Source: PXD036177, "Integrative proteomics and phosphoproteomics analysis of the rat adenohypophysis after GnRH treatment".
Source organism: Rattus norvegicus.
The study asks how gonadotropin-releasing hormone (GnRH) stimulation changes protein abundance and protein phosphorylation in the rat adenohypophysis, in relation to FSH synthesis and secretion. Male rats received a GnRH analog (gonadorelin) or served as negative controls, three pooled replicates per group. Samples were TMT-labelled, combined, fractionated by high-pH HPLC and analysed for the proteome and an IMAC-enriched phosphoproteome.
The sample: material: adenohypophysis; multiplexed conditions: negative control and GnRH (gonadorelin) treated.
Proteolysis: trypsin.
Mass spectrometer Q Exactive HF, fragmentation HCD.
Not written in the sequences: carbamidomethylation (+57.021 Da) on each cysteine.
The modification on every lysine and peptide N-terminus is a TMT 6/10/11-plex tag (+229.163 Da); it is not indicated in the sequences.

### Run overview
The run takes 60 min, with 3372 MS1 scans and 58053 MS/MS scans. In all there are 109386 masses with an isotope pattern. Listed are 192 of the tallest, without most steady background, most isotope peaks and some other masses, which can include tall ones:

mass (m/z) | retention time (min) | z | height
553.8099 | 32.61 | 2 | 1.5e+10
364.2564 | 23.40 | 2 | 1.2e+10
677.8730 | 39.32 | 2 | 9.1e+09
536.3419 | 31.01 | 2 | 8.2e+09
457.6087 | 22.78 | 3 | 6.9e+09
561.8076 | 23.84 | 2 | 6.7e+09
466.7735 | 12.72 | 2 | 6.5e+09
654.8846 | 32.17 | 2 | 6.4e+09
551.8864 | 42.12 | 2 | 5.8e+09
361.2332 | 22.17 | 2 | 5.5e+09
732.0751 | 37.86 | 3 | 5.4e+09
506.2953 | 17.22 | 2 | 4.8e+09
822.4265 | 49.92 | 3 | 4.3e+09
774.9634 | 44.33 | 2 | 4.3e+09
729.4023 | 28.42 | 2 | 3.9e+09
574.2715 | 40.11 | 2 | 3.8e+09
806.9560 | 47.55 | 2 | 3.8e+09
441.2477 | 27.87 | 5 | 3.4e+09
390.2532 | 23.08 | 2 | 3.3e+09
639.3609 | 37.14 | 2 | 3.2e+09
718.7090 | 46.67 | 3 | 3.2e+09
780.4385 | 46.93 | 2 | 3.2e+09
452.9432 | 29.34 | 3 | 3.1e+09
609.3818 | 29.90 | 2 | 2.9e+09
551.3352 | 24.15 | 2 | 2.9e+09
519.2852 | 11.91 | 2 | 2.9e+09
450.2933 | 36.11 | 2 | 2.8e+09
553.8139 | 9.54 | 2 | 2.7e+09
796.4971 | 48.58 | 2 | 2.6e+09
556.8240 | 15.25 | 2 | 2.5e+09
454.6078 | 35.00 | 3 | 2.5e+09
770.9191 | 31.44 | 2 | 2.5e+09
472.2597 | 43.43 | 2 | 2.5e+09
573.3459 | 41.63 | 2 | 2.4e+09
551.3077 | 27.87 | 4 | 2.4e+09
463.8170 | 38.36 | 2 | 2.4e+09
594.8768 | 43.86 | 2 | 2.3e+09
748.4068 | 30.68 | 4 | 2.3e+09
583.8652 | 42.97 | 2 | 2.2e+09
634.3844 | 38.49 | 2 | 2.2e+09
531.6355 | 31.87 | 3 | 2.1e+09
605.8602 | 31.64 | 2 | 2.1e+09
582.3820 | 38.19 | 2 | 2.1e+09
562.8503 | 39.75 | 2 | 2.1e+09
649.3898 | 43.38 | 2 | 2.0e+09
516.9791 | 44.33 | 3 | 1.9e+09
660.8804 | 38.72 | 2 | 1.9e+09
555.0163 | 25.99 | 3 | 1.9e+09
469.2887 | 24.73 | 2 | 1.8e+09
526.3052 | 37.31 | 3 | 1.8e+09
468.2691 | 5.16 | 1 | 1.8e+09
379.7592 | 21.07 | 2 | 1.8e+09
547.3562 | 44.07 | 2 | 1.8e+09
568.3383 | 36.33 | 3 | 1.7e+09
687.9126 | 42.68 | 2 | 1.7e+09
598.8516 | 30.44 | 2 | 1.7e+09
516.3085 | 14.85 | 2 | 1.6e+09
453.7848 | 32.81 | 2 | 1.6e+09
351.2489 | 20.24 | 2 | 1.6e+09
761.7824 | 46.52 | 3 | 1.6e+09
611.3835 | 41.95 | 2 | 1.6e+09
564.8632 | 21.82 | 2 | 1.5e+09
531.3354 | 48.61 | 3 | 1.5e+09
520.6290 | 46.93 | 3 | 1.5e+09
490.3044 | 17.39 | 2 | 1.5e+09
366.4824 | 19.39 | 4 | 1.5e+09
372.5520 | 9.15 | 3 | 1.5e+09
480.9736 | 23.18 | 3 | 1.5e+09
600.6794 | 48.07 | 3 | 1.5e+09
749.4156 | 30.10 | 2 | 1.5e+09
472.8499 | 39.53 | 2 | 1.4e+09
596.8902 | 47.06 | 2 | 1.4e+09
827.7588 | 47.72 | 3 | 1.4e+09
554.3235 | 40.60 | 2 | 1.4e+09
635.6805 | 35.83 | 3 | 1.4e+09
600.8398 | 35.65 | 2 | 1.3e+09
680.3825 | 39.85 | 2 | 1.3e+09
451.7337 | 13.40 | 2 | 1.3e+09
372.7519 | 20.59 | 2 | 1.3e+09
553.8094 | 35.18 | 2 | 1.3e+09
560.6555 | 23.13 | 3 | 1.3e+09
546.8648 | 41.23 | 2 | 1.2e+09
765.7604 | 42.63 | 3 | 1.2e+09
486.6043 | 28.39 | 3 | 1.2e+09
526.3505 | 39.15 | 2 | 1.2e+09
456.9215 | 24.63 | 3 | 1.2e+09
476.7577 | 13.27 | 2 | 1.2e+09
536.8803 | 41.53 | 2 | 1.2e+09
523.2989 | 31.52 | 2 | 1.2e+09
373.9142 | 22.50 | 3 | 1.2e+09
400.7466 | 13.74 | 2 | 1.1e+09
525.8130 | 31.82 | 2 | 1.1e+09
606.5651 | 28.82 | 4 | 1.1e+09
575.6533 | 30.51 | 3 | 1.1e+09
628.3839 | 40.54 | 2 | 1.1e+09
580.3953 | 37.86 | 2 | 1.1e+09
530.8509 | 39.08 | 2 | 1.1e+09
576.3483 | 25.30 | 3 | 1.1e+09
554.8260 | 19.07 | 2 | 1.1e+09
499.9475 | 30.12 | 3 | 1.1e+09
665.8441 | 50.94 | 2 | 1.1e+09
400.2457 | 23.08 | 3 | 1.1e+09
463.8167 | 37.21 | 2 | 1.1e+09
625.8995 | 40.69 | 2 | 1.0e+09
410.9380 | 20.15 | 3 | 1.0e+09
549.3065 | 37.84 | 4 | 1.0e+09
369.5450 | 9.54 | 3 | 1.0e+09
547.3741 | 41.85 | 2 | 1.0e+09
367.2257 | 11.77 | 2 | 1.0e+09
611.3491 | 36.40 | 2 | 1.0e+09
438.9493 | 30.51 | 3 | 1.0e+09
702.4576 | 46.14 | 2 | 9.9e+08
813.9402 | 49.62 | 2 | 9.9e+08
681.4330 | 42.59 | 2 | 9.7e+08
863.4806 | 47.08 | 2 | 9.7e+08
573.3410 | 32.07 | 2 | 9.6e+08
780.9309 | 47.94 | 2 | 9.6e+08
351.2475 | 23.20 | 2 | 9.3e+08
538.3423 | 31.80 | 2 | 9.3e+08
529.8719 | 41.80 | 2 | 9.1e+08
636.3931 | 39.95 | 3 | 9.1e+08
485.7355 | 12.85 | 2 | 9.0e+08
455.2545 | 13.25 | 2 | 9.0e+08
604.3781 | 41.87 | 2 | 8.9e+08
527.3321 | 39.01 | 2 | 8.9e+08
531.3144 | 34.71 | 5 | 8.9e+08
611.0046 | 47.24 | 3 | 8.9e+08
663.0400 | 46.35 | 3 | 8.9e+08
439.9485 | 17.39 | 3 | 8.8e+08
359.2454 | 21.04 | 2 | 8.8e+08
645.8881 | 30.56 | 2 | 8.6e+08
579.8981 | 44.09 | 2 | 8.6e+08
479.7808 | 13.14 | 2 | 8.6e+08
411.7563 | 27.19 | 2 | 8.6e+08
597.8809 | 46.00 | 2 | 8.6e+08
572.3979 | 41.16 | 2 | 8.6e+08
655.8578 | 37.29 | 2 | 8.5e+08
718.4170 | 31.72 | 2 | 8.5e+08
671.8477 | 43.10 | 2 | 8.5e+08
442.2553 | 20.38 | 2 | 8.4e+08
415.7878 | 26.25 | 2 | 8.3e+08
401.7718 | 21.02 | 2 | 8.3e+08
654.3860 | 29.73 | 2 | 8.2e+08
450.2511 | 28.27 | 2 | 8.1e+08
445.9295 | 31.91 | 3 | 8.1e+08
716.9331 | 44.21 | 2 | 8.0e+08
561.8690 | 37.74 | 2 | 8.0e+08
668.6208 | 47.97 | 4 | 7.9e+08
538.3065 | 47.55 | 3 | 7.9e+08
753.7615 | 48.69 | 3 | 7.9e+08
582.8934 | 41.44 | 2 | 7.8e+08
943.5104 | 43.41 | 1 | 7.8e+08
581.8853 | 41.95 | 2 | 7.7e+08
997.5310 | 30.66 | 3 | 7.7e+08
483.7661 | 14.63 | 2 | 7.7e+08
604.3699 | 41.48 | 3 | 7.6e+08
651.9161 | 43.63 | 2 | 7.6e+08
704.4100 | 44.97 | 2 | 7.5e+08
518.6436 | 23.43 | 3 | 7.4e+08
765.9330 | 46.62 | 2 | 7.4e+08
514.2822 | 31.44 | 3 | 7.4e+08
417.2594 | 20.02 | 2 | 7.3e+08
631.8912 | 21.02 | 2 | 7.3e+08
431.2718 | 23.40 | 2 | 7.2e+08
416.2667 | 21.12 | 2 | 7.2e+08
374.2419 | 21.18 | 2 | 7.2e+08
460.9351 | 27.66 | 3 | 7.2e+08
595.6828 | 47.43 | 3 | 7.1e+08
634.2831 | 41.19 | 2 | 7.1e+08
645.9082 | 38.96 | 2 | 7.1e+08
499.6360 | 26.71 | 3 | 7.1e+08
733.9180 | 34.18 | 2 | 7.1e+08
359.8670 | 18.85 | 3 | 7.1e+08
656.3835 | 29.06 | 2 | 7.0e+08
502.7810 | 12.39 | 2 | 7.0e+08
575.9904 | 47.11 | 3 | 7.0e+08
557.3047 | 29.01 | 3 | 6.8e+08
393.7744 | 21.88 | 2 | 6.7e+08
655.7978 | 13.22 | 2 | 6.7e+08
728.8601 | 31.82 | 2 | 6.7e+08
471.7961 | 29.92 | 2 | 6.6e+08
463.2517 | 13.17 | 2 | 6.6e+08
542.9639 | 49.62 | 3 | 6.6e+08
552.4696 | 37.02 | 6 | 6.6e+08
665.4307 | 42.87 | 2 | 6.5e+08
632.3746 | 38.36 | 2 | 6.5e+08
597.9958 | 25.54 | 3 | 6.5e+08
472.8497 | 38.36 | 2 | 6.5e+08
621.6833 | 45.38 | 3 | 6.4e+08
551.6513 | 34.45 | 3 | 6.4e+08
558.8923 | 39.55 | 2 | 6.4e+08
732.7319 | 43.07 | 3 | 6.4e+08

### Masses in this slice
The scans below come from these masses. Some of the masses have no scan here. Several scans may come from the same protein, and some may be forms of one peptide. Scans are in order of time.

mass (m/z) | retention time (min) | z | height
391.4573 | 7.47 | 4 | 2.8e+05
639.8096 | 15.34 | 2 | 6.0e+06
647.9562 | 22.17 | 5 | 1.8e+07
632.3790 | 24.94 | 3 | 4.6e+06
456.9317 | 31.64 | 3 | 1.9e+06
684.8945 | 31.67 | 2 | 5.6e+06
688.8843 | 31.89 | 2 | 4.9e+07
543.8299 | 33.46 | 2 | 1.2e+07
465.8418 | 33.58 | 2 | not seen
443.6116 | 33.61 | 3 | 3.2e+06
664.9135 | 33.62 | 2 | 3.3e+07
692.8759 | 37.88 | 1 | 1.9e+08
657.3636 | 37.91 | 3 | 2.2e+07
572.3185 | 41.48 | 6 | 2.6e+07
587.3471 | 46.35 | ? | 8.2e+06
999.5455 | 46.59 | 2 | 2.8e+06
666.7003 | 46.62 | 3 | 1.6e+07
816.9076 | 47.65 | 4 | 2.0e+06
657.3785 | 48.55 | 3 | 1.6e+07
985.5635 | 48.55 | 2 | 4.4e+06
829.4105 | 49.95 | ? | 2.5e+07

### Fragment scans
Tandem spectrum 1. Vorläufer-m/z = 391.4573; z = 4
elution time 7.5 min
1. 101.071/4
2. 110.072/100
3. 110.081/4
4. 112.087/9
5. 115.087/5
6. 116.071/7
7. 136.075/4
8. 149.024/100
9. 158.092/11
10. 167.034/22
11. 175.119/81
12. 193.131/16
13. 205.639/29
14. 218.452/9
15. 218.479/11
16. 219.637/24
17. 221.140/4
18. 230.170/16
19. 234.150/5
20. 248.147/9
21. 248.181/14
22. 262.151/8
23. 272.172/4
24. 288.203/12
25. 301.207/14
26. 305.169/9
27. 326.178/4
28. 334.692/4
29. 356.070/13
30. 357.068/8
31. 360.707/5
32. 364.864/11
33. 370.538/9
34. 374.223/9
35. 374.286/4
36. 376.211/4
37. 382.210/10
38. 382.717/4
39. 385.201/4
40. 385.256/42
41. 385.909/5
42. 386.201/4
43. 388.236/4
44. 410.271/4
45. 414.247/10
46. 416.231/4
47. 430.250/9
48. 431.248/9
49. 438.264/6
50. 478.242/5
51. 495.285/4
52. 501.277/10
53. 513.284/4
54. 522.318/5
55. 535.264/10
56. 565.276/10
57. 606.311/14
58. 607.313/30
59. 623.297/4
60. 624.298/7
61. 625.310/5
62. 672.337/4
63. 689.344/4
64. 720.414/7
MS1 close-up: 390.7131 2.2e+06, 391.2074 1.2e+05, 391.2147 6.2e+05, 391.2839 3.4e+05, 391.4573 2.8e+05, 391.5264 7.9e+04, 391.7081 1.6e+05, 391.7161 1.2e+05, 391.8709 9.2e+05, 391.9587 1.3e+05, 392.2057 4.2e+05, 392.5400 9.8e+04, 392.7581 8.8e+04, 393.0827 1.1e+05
Annotation: no ion series assigned
Ranking: no peptide assigned

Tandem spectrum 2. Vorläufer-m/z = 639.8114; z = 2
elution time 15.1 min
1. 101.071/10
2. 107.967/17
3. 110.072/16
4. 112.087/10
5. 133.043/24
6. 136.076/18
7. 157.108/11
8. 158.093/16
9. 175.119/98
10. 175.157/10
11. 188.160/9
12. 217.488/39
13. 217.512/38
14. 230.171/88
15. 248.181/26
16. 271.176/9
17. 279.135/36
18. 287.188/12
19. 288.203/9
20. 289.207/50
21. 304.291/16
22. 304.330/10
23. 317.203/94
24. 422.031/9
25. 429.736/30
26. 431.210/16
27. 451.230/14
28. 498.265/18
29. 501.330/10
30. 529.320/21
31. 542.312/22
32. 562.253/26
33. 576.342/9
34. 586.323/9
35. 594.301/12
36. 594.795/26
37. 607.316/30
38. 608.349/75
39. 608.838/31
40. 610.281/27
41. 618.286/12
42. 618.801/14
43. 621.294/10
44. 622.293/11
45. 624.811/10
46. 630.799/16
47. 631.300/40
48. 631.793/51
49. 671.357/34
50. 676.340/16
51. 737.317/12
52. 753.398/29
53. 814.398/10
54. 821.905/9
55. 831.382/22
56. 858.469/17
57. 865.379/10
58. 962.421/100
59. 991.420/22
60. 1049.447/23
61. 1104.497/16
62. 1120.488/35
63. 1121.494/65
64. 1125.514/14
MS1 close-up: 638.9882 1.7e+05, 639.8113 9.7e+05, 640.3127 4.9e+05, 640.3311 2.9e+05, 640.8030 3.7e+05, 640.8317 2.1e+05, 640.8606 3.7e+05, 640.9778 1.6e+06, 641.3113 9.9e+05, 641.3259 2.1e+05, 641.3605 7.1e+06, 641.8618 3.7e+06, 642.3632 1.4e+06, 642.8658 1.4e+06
Annotation:
101.071	Imm-Q
112.087	Imm-R-NH3
133.043	Imm-C(cam)
157.108	y1-H2O
158.093	y1-NH3
175.119	y1
230.171	cleaved tag
271.176	y2-NH3
288.203	y2
289.207	a1
317.203	b1
431.210	y3-NH3
542.312	b3
630.799	parent-H2O++
631.300	parent-NH3++
671.357	b4
831.382	b5
962.421	y7
991.420	b6
1104.497	b7
Ranking:
1. SPQECCLR - 99%
From: Autophagy related 2B (Atg2b, F1MAF8)

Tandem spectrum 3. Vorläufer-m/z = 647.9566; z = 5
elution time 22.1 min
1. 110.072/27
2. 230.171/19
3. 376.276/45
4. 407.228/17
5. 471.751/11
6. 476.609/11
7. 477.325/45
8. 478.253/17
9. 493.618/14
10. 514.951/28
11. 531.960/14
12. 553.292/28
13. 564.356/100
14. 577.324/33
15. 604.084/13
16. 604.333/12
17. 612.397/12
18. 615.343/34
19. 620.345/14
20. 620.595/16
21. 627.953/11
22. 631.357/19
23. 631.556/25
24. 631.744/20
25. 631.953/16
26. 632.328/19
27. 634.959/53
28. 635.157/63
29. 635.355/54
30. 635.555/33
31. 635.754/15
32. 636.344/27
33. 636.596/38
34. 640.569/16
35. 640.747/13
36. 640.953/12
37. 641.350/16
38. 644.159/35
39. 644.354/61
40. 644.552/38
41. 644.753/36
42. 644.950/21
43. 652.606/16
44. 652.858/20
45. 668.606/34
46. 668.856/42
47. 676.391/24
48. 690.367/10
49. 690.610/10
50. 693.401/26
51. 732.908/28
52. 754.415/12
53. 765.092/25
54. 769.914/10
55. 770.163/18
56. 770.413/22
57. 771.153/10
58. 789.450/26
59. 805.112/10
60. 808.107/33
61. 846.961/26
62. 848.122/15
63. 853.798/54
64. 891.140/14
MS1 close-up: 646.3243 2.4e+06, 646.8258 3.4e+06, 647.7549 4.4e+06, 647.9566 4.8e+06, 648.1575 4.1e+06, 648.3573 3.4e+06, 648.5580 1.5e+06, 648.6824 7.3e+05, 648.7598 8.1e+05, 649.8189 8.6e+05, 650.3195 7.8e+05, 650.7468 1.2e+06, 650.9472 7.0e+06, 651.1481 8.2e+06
Annotation:
110.072	Imm-H
230.171	cleaved tag
376.276	y1
407.228	b5++
471.751	b6++
476.609	b8+++
477.325	y2
478.253	b2
514.951	b9+++
553.292	b10+++
564.356	y3
577.324	b3
612.397	b4-CH4SO
634.959	parent-CH4SO^5
635.157	parent-CH4SO^5 13C
635.355	parent-CH4SO^5 13C2
635.555	parent-CH4SO^5 13C3
644.159	parent-H2O^5
644.354	parent-NH3^5
644.552	parent-NH3^5 13C
644.753	parent-NH3^5 13C2
644.950	parent-NH3^5 13C3
676.391	b4
693.401	y4
732.908	y10++
765.092	y15+++
789.450	y11++
805.112	b16+++
808.107	y16+++
846.961	y12++
848.122	b17+++
853.798	y17+++
891.140	b18+++
Ranking:
1. TM[+15.9949]VVHEKQDDLGKGGNEESTK as its M+1 isotope - 98%
From: Superoxide dismutase [Cu-Zn] (Sod1, P07632)

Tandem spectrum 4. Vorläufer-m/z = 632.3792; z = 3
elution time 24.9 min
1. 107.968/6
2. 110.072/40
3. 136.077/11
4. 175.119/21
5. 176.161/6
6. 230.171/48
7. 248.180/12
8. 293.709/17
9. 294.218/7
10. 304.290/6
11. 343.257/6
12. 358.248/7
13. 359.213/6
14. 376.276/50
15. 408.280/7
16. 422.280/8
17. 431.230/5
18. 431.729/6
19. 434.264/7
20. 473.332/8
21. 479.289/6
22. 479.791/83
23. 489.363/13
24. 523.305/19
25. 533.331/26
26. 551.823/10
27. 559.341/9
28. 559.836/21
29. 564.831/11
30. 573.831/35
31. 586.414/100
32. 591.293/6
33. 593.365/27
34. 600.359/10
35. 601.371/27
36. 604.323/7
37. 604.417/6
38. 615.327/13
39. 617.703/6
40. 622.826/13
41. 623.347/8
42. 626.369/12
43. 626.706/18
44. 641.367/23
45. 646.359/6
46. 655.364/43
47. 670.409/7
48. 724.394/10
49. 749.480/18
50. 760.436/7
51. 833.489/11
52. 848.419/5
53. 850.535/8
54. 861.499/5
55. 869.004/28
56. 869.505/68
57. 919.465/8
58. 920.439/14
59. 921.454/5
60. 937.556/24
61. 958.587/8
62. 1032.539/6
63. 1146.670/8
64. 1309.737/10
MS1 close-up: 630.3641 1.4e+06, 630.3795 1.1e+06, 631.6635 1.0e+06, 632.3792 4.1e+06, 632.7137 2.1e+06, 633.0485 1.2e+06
Annotation:
136.077	Imm-Y
230.171	cleaved tag
293.709	y3++
294.218	b1++
358.248	b2++
376.276	y1
422.280	b3++
479.791	b4++
489.363	y2
523.305	b5++
564.831	b6-H2O++
573.831	b6++
586.414	y3
626.369	parent-H2O+++
626.706	parent-NH3+++
646.359	b7-H2O++
655.364	b7++
749.480	y4
760.436	b9++
833.489	y5-NH3
850.535	y5
937.556	y6
958.587	b4
1146.670	b6
1309.737	b7
Ranking:
1. KQQDSTYPIK - 99%
From: Dolichyl-diphosphooligosaccharide--protein glycosyltransferase subunit STT3A (Stt3a, A0A8I6AND0)

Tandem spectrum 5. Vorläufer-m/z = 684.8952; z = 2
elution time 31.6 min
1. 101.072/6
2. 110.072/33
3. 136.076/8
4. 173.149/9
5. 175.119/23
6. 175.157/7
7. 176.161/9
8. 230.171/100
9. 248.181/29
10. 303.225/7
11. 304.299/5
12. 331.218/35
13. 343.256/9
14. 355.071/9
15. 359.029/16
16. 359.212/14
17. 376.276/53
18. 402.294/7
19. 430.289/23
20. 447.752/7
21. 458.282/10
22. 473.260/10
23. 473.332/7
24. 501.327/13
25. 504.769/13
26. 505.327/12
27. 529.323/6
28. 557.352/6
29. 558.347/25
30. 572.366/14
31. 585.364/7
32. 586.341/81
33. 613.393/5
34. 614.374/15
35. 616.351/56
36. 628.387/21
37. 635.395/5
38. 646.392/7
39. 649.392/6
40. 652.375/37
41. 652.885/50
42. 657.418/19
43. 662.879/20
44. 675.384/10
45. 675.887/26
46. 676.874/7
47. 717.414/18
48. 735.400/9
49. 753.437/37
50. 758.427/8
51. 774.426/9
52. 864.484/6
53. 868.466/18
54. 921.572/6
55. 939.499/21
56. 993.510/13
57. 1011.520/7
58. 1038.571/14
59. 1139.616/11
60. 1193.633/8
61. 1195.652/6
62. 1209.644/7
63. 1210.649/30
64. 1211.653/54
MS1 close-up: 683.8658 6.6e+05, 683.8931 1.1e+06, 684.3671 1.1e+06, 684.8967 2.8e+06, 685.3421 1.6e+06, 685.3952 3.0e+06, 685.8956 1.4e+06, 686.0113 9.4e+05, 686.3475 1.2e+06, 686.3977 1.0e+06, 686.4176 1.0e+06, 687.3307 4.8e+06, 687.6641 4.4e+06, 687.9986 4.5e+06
Annotation:
230.171	cleaved tag
303.225	a1
331.218	b1
376.276	y1
402.294	a2
430.289	b2
473.332	a3
501.327	b3
616.351	b4
675.887	parent-H2O++
753.437	y4
868.466	y5
939.499	y6
993.510	b7
1038.571	y7
Ranking:
1. TVADTFEK - 99%
From: Mitochondrial dynamics protein MID51 (Mief1, Q5XIS8)

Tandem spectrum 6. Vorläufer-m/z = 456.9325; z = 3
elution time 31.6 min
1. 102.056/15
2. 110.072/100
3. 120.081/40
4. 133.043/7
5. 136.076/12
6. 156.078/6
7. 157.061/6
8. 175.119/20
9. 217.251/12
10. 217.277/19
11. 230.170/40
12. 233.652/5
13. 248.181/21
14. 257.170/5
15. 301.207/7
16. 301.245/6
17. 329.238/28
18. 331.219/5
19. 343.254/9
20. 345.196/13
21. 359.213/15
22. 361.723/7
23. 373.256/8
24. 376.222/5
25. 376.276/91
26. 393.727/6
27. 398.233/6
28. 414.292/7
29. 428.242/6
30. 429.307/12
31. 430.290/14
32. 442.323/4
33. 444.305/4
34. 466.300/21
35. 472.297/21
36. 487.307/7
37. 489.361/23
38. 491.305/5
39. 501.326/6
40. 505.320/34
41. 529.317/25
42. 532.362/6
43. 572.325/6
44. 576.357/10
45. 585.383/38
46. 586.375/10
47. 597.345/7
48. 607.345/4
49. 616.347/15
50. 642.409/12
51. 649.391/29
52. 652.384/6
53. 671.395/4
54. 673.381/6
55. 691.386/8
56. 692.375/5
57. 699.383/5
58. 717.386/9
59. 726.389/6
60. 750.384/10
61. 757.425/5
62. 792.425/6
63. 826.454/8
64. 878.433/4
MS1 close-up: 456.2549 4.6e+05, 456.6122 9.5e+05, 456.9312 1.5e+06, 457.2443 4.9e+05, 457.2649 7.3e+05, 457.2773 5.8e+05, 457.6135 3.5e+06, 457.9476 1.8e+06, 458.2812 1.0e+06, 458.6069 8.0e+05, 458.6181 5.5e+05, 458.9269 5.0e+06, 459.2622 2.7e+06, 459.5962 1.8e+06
Same neutral mass as scan 5, at another charge and at about the same time. Recurring here: that scan's b1, b2, b3, b4 and y1.
Annotation:
102.056	Imm-E
120.081	Imm-F
230.170	cleaved tag
331.219	b1
376.276	y1
430.290	b2
487.307	y2-H2O
501.326	b3
505.320	y2
616.347	b4
652.384	y3
699.383	b5-H2O
717.386	b5
Ranking:
1. TVADTFEK - 99%
From: Mitochondrial dynamics protein MID51 (Mief1, Q5XIS8)

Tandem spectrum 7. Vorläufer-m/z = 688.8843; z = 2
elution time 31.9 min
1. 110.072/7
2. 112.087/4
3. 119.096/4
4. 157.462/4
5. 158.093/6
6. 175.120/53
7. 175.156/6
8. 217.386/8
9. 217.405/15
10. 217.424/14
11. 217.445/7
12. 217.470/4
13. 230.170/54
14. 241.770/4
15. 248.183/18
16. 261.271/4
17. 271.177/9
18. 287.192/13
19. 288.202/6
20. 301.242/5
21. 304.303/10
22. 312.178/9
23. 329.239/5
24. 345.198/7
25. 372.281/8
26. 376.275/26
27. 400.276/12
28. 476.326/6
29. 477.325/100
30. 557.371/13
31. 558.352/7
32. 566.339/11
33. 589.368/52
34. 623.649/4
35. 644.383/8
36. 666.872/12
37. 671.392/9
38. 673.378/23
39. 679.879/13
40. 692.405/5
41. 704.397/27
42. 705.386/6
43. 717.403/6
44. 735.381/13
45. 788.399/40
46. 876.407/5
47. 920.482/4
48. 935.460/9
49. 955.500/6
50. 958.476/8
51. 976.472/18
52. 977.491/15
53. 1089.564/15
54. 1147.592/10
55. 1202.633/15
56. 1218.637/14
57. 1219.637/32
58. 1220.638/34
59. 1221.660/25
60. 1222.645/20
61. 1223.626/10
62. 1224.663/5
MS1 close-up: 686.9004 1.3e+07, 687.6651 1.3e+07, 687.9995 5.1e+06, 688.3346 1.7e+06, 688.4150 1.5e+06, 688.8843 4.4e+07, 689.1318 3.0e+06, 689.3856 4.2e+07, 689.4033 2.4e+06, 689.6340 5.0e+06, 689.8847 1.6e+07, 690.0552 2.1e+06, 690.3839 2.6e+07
Annotation:
112.087	Imm-R-NH3
158.093	y1-NH3
175.120	y1
230.170	cleaved tag
271.177	y2-NH3
287.192	b1
288.202	y2
372.281	a2
400.276	b2
558.352	b4
589.368	y5
673.378	b5
679.879	parent-H2O++
704.397	y6
788.399	b6
920.482	y8
958.476	b8-H2O
976.472	b8
977.491	y9
1089.564	b9
1202.633	b10
Ranking:
1. GLGTDDSTLIR - 99%
From: Annexin A4 (Anxa4, P55260)

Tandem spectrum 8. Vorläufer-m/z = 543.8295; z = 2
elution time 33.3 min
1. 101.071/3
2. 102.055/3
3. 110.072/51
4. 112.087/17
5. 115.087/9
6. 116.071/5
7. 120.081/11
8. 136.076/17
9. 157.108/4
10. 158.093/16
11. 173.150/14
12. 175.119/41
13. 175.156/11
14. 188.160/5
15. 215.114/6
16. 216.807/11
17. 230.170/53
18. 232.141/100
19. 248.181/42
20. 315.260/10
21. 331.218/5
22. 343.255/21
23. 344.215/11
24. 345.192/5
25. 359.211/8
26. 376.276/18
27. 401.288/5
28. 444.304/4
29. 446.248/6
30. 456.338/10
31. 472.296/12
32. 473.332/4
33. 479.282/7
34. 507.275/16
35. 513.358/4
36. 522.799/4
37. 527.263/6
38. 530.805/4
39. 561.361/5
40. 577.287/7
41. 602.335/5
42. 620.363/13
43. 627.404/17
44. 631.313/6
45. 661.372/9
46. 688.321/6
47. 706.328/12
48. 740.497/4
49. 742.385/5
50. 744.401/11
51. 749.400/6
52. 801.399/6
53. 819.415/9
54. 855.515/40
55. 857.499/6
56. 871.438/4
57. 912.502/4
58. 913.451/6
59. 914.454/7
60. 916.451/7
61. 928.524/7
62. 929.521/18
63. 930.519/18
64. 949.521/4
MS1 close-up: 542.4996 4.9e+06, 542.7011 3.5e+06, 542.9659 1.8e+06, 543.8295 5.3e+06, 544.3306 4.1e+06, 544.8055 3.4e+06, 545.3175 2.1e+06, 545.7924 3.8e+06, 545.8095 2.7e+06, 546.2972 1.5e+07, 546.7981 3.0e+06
Annotation:
112.087	Imm-R-NH3
157.108	y1-H2O
158.093	y1-NH3
175.119	y1
215.114	y2-NH3
230.170	cleaved tag
232.141	y2
315.260	a1
343.255	b1
456.338	b2
513.358	b3
627.404	b4
631.313	y6
744.401	y7
855.515	b6
Ranking:
1. LLGNIDGR - 99%
From: Acetyl-coenzyme A transporter 1 (Slc33a1, Q6AYY8)

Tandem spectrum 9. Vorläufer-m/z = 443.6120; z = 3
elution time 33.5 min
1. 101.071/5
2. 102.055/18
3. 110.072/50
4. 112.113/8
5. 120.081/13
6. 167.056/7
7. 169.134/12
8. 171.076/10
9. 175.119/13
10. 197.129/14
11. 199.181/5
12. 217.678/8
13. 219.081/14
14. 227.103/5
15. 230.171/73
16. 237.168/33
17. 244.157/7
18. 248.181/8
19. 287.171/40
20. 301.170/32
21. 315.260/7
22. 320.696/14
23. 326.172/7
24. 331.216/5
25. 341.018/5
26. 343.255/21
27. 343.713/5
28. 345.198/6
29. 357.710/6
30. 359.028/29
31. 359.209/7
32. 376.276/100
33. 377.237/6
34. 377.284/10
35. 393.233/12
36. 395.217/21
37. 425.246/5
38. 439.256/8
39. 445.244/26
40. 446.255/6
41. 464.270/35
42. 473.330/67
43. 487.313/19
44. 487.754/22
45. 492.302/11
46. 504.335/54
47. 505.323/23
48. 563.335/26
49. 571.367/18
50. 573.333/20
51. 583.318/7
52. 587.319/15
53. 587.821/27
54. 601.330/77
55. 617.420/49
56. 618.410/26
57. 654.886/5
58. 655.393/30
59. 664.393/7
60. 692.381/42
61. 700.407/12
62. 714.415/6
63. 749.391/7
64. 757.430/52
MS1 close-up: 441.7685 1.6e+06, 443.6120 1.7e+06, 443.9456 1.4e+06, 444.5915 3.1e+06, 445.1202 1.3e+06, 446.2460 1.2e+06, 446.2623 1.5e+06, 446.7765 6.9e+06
Annotation:
102.055	Imm-E
230.171	cleaved tag
237.168	y2++
315.260	a1
343.255	b1
376.276	y1
473.330	y2
571.367	b3
700.407	b4
757.430	b5
Ranking:
1. LVEEGVPK - 98%
From: Acetyl-coenzyme A transporter 1 (Slc33a1, Q6AYY8)

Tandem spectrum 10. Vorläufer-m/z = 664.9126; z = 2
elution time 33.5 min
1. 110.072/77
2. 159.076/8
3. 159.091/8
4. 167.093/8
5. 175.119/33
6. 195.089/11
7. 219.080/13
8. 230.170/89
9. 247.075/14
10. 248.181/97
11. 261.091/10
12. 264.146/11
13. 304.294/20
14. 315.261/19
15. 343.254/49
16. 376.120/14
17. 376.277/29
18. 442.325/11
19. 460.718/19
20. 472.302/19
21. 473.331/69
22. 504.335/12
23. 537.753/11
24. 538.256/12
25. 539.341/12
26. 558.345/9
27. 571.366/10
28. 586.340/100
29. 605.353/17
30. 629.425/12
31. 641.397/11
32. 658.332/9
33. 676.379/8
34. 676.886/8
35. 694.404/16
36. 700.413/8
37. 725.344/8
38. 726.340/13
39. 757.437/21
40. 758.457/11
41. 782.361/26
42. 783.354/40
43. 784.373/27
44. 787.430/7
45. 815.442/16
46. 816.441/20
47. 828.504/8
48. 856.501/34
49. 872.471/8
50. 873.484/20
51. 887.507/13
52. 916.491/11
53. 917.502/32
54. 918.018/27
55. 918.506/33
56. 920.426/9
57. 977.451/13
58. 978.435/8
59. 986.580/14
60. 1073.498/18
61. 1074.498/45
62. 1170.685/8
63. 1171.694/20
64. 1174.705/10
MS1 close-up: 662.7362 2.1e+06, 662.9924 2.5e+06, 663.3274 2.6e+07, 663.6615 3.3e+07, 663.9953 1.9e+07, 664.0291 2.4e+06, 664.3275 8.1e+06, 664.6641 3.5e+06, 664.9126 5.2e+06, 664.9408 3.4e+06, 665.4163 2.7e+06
The same neutral mass as scan 9, at another charge and at about the same time. Recurring here: that scan's b1, b3, b4, b5, y1 and y2.
Annotation:
230.170	cleaved tag
315.261	a1
343.254	b1
376.277	y1
442.325	b2
473.331	y2
571.366	b3
629.425	y4
700.413	b4
757.437	b5
758.457	y5
828.504	a6
856.501	b6
887.507	y6
986.580	y7
Ranking:
1. LVEEGVPK - 99%
From: Acetyl-coenzyme A transporter 1 (Slc33a1, Q6AYY8)

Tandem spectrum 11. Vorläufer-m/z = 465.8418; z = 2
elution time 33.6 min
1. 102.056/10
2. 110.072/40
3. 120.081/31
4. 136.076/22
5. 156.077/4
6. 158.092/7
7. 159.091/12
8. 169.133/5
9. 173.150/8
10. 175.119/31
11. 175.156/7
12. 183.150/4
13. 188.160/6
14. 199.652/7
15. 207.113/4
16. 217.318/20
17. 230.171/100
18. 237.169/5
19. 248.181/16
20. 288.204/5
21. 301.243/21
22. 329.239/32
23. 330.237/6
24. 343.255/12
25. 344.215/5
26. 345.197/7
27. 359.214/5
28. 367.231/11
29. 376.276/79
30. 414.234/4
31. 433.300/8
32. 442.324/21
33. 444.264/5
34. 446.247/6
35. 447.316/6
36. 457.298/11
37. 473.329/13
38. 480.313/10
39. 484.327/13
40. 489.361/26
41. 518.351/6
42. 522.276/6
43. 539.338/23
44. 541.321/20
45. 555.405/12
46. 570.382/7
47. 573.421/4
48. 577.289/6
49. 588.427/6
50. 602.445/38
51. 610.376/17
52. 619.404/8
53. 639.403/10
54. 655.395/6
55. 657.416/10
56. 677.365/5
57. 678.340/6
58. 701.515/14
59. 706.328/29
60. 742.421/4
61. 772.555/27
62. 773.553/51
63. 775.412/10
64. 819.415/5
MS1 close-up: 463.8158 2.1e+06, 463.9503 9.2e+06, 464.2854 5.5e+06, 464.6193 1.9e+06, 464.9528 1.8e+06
Annotation: no ion series assigned
Ranking: unidentified

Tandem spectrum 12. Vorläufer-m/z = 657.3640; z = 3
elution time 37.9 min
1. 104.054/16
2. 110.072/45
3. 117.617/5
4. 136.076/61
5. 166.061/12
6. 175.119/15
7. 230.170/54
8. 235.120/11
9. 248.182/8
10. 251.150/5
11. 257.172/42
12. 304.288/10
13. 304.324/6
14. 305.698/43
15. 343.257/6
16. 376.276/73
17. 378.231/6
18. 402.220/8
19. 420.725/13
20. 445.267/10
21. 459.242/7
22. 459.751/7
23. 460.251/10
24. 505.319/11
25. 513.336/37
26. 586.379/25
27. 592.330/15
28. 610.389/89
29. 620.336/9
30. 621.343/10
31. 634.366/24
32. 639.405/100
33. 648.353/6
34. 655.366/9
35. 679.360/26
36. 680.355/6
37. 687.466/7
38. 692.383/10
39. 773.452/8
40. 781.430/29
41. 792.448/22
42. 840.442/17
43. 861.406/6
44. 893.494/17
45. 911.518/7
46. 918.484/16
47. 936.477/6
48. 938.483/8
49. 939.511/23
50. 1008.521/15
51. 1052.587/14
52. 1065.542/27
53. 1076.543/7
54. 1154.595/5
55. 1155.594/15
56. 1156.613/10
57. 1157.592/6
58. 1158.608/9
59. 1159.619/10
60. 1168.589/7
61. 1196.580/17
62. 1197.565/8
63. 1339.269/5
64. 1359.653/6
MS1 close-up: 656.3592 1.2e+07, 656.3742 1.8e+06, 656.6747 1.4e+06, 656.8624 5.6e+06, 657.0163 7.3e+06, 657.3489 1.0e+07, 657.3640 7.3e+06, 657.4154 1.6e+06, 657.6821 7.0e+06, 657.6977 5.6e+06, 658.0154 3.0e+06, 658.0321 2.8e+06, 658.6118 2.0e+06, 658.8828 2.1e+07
Annotation:
110.072	Imm-H
230.170	cleaved tag
376.276	y1
402.220	b2
459.242	b3
459.751	y5++
505.319	y2
634.366	y3
655.366	b5
781.430	y4
840.442	b7
911.518	a8
918.484	y5
939.511	b8
1052.587	b9
Ranking:
1. GDGPVQGVIHFEQ[+0.9840]K - 99%
From: Superoxide dismutase [Cu-Zn] (Sod1, P07632)

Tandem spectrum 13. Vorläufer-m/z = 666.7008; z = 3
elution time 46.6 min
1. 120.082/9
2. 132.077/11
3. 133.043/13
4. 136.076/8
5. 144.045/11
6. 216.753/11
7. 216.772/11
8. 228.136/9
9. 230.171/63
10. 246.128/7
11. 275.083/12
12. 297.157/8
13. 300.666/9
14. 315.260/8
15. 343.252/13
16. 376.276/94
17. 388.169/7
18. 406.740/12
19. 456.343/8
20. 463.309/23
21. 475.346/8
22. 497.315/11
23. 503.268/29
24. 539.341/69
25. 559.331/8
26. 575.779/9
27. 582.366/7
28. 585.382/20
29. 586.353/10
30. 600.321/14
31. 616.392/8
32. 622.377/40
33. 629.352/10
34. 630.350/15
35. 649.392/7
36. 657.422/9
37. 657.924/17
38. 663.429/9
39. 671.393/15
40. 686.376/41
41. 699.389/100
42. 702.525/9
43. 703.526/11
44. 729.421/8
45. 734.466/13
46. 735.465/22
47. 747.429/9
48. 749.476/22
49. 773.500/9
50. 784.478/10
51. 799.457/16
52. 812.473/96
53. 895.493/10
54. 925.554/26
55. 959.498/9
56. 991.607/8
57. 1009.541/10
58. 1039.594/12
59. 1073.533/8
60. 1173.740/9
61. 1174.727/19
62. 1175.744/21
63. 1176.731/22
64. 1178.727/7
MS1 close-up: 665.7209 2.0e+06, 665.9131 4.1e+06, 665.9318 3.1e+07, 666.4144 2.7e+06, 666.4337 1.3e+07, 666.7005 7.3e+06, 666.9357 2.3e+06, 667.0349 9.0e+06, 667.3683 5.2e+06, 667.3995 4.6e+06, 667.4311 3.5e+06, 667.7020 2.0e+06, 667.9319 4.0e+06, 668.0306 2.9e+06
Annotation:
133.043	Imm-C(cam)
136.076	Imm-Y
228.136	LN internal
230.171	cleaved tag
275.083	NC internal
376.276	y1
503.268	b3
539.341	y2
600.321	b4
622.377	y3-CH4SO
671.393	a5
686.376	y3
699.389	b5
735.465	y4-CH4SO
784.478	a6
799.457	y4
812.473	b6
895.493	y5-CH4SO
925.554	b7
959.498	y5
1009.541	y6-CH4SO
1039.594	b8
1073.533	y6
Ranking:
1. EGSPVLLNCLM[+15.9949]YK - 99%
From: Dolichyl-diphosphooligosaccharide--protein glycosyltransferase subunit STT3A (Stt3a, A0A8I6AND0)

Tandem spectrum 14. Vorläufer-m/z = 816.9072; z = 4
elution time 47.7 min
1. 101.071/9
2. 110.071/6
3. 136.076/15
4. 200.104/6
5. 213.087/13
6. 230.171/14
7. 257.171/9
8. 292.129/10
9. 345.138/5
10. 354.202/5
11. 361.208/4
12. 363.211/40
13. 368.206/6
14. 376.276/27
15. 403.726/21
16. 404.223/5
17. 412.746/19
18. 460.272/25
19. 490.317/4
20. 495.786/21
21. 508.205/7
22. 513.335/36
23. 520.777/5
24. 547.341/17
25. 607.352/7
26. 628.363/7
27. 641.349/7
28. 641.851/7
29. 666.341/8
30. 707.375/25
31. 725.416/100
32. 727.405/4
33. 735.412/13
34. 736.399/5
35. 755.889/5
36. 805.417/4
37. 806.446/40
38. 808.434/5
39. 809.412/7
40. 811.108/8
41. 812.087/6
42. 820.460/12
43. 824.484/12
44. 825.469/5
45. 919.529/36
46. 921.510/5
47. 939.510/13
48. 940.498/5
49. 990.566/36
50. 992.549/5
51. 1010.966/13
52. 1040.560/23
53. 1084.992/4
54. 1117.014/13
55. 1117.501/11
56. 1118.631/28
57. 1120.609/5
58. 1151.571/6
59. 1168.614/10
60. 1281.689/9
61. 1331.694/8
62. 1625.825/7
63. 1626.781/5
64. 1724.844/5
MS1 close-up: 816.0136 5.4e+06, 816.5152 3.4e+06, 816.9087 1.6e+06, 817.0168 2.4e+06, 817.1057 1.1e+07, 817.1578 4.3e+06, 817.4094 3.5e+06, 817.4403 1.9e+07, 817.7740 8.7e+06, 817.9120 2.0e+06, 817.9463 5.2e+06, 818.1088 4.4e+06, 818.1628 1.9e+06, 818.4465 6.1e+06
Annotation:
101.071	Imm-Q
110.071	Imm-H
136.076	Imm-Y
230.171	cleaved tag
376.276	y1
460.272	y6++
490.317	y2
547.341	y3
707.375	y4
809.412	b11++
820.460	y5
919.529	y6
1010.966	b14++
1117.014	b16++
Ranking:
1. NWISQLQM[+15.9949]HAYCENPDIVLCGNK - 90%
From: Ras-related protein Rab-27A (Rab27a, P23640)

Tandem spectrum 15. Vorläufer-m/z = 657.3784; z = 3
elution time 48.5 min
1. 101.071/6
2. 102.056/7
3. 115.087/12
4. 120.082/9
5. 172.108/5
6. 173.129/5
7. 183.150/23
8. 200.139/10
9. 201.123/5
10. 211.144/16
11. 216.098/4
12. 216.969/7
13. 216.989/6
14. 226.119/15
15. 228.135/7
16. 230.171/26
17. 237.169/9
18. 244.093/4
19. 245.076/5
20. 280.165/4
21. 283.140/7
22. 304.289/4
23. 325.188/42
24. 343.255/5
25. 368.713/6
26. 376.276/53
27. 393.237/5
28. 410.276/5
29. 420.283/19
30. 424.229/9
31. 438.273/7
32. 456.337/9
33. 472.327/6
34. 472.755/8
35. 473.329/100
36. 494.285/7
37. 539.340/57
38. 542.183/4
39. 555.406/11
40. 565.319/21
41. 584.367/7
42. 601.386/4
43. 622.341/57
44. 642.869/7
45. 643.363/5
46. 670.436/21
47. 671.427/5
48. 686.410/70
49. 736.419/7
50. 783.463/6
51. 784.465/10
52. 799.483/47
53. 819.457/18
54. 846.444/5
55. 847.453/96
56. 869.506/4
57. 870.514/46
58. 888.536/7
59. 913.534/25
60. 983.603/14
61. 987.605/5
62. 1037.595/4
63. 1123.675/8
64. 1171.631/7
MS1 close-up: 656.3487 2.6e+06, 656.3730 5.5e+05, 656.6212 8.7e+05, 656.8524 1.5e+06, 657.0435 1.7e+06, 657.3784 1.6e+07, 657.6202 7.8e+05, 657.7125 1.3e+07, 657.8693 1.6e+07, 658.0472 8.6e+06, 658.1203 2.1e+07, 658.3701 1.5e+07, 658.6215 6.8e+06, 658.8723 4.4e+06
Annotation:
101.071	Imm-Q
120.082	Imm-F
183.150	PL-CO internal
200.139	LN-CO internal
211.144	PL internal
226.119	PQ internal
228.135	LN internal
230.171	cleaved tag
283.140	GPQ internal
325.188	PLN internal
376.276	y1
393.237	b1
438.273	PLNI internal
494.285	b2
539.340	y2
565.319	b3
622.341	b4
686.410	y3
819.457	a6
847.453	b6
913.534	y5
1123.675	y7
1171.631	b9
Ranking:
1. YTAGPQPLNIFYK - 99%
From: Acetyl-coenzyme A transporter 1 (Slc33a1, Q6AYY8)

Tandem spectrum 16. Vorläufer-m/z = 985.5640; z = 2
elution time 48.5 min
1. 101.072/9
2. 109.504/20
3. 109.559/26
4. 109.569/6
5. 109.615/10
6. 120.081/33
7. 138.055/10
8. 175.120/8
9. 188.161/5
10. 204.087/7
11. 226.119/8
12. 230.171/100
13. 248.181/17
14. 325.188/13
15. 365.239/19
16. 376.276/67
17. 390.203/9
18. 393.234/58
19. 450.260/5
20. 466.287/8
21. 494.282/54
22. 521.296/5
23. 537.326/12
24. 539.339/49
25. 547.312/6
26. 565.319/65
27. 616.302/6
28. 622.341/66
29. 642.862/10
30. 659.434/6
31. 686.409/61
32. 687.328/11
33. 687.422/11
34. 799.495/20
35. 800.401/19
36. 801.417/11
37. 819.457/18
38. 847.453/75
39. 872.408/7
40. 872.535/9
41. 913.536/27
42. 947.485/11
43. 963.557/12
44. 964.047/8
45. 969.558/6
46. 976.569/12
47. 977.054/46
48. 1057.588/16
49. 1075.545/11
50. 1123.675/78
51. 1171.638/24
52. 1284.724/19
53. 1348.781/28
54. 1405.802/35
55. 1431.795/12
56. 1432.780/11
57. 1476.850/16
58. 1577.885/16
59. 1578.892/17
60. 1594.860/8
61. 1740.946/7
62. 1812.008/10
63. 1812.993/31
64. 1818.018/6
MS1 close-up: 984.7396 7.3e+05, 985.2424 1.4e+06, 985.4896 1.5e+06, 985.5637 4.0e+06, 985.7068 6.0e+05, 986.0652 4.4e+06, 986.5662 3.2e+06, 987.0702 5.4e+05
Same neutral mass as scan 15, at another charge and at about the same time. Shared peaks include that scan's b4, b6, b9, y1, y2, y3, y5 and y7.
Annotation:
101.072	Imm-Q
120.081	Imm-F
226.119	PQ internal
230.171	cleaved tag
325.188	PLN internal
365.239	a1
376.276	y1
393.234	b1
466.287	a2
494.282	b2
537.326	a3
539.339	y2
547.312	b3-H2O
565.319	b3
622.341	b4
686.409	y3
799.495	y4
819.457	a6
847.453	b6
913.536	y5
976.569	parent-H2O++
977.054	parent-NH3++
1057.588	b8
1123.675	y7
1171.638	b9
1284.724	b10
1348.781	y9
1405.802	y10
1431.795	b11
1476.850	y11
1577.885	y12
1578.892	y12 13C
1594.860	b12
Ranking:
1. YTAGPQPLNIFYK - 99%
From: Acetyl-coenzyme A transporter 1 (Slc33a1, Q6AYY8)

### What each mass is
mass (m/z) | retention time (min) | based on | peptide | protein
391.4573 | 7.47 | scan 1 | unassigned | -
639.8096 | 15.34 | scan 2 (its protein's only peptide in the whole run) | SPQECCLR | Atg2b (rests on one peptide)
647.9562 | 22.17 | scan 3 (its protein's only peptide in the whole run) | TM[+15.9949]VVHEKQDDLGKGGNEESTK as its M+1 isotope | Sod1 (rests on one peptide)
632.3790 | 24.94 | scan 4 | KQQDSTYPIK | Stt3a
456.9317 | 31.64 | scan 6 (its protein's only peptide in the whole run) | TVADTFEK | Mief1 (rests on one peptide)
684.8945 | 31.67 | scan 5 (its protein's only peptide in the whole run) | TVADTFEK | Mief1 (rests on one peptide)
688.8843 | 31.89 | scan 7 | GLGTDDSTLIR | Anxa4
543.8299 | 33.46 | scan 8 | LLGNIDGR | Slc33a1
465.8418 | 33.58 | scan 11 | unassigned | -
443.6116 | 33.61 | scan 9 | LVEEGVPK | Slc33a1
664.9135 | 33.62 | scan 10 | LVEEGVPK | Slc33a1
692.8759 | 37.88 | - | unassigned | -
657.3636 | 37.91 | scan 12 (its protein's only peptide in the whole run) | GDGPVQGVIHFEQ[+0.9840]K | Sod1 (rests on one peptide)
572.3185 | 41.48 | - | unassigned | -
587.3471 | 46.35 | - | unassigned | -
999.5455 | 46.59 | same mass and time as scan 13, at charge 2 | EGSPVLLNCLM[+15.9949]YK | Stt3a
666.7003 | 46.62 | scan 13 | EGSPVLLNCLM[+15.9949]YK | Stt3a
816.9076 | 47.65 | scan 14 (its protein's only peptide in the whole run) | NWISQLQM[+15.9949]HAYCENPDIVLCGNK | Rab27a (rests on one peptide)
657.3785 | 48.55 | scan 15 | YTAGPQPLNIFYK | Slc33a1
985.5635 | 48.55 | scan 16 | YTAGPQPLNIFYK | Slc33a1
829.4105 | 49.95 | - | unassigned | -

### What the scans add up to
- Scans 3 and 12: 2 peptides of Superoxide dismutase [Cu-Zn] (Sod1, P07632). These scans cover residues 11-24 and 117-137 of its 154 residues.
- Scans 4 and 13: 2 peptides of Dolichyl-diphosphooligosaccharide--protein glycosyltransferase subunit STT3A (Stt3a, A0A8I6AND0). These scans cover residues 492-501 and 677-689 of its 753 residues.
- Scans 8, 9, 10, 15 and 16: 3 peptides of Acetyl-coenzyme A transporter 1 (Slc33a1, Q6AYY8). These scans cover residues 165-172, 336-343 and 367-379 of its 550 residues.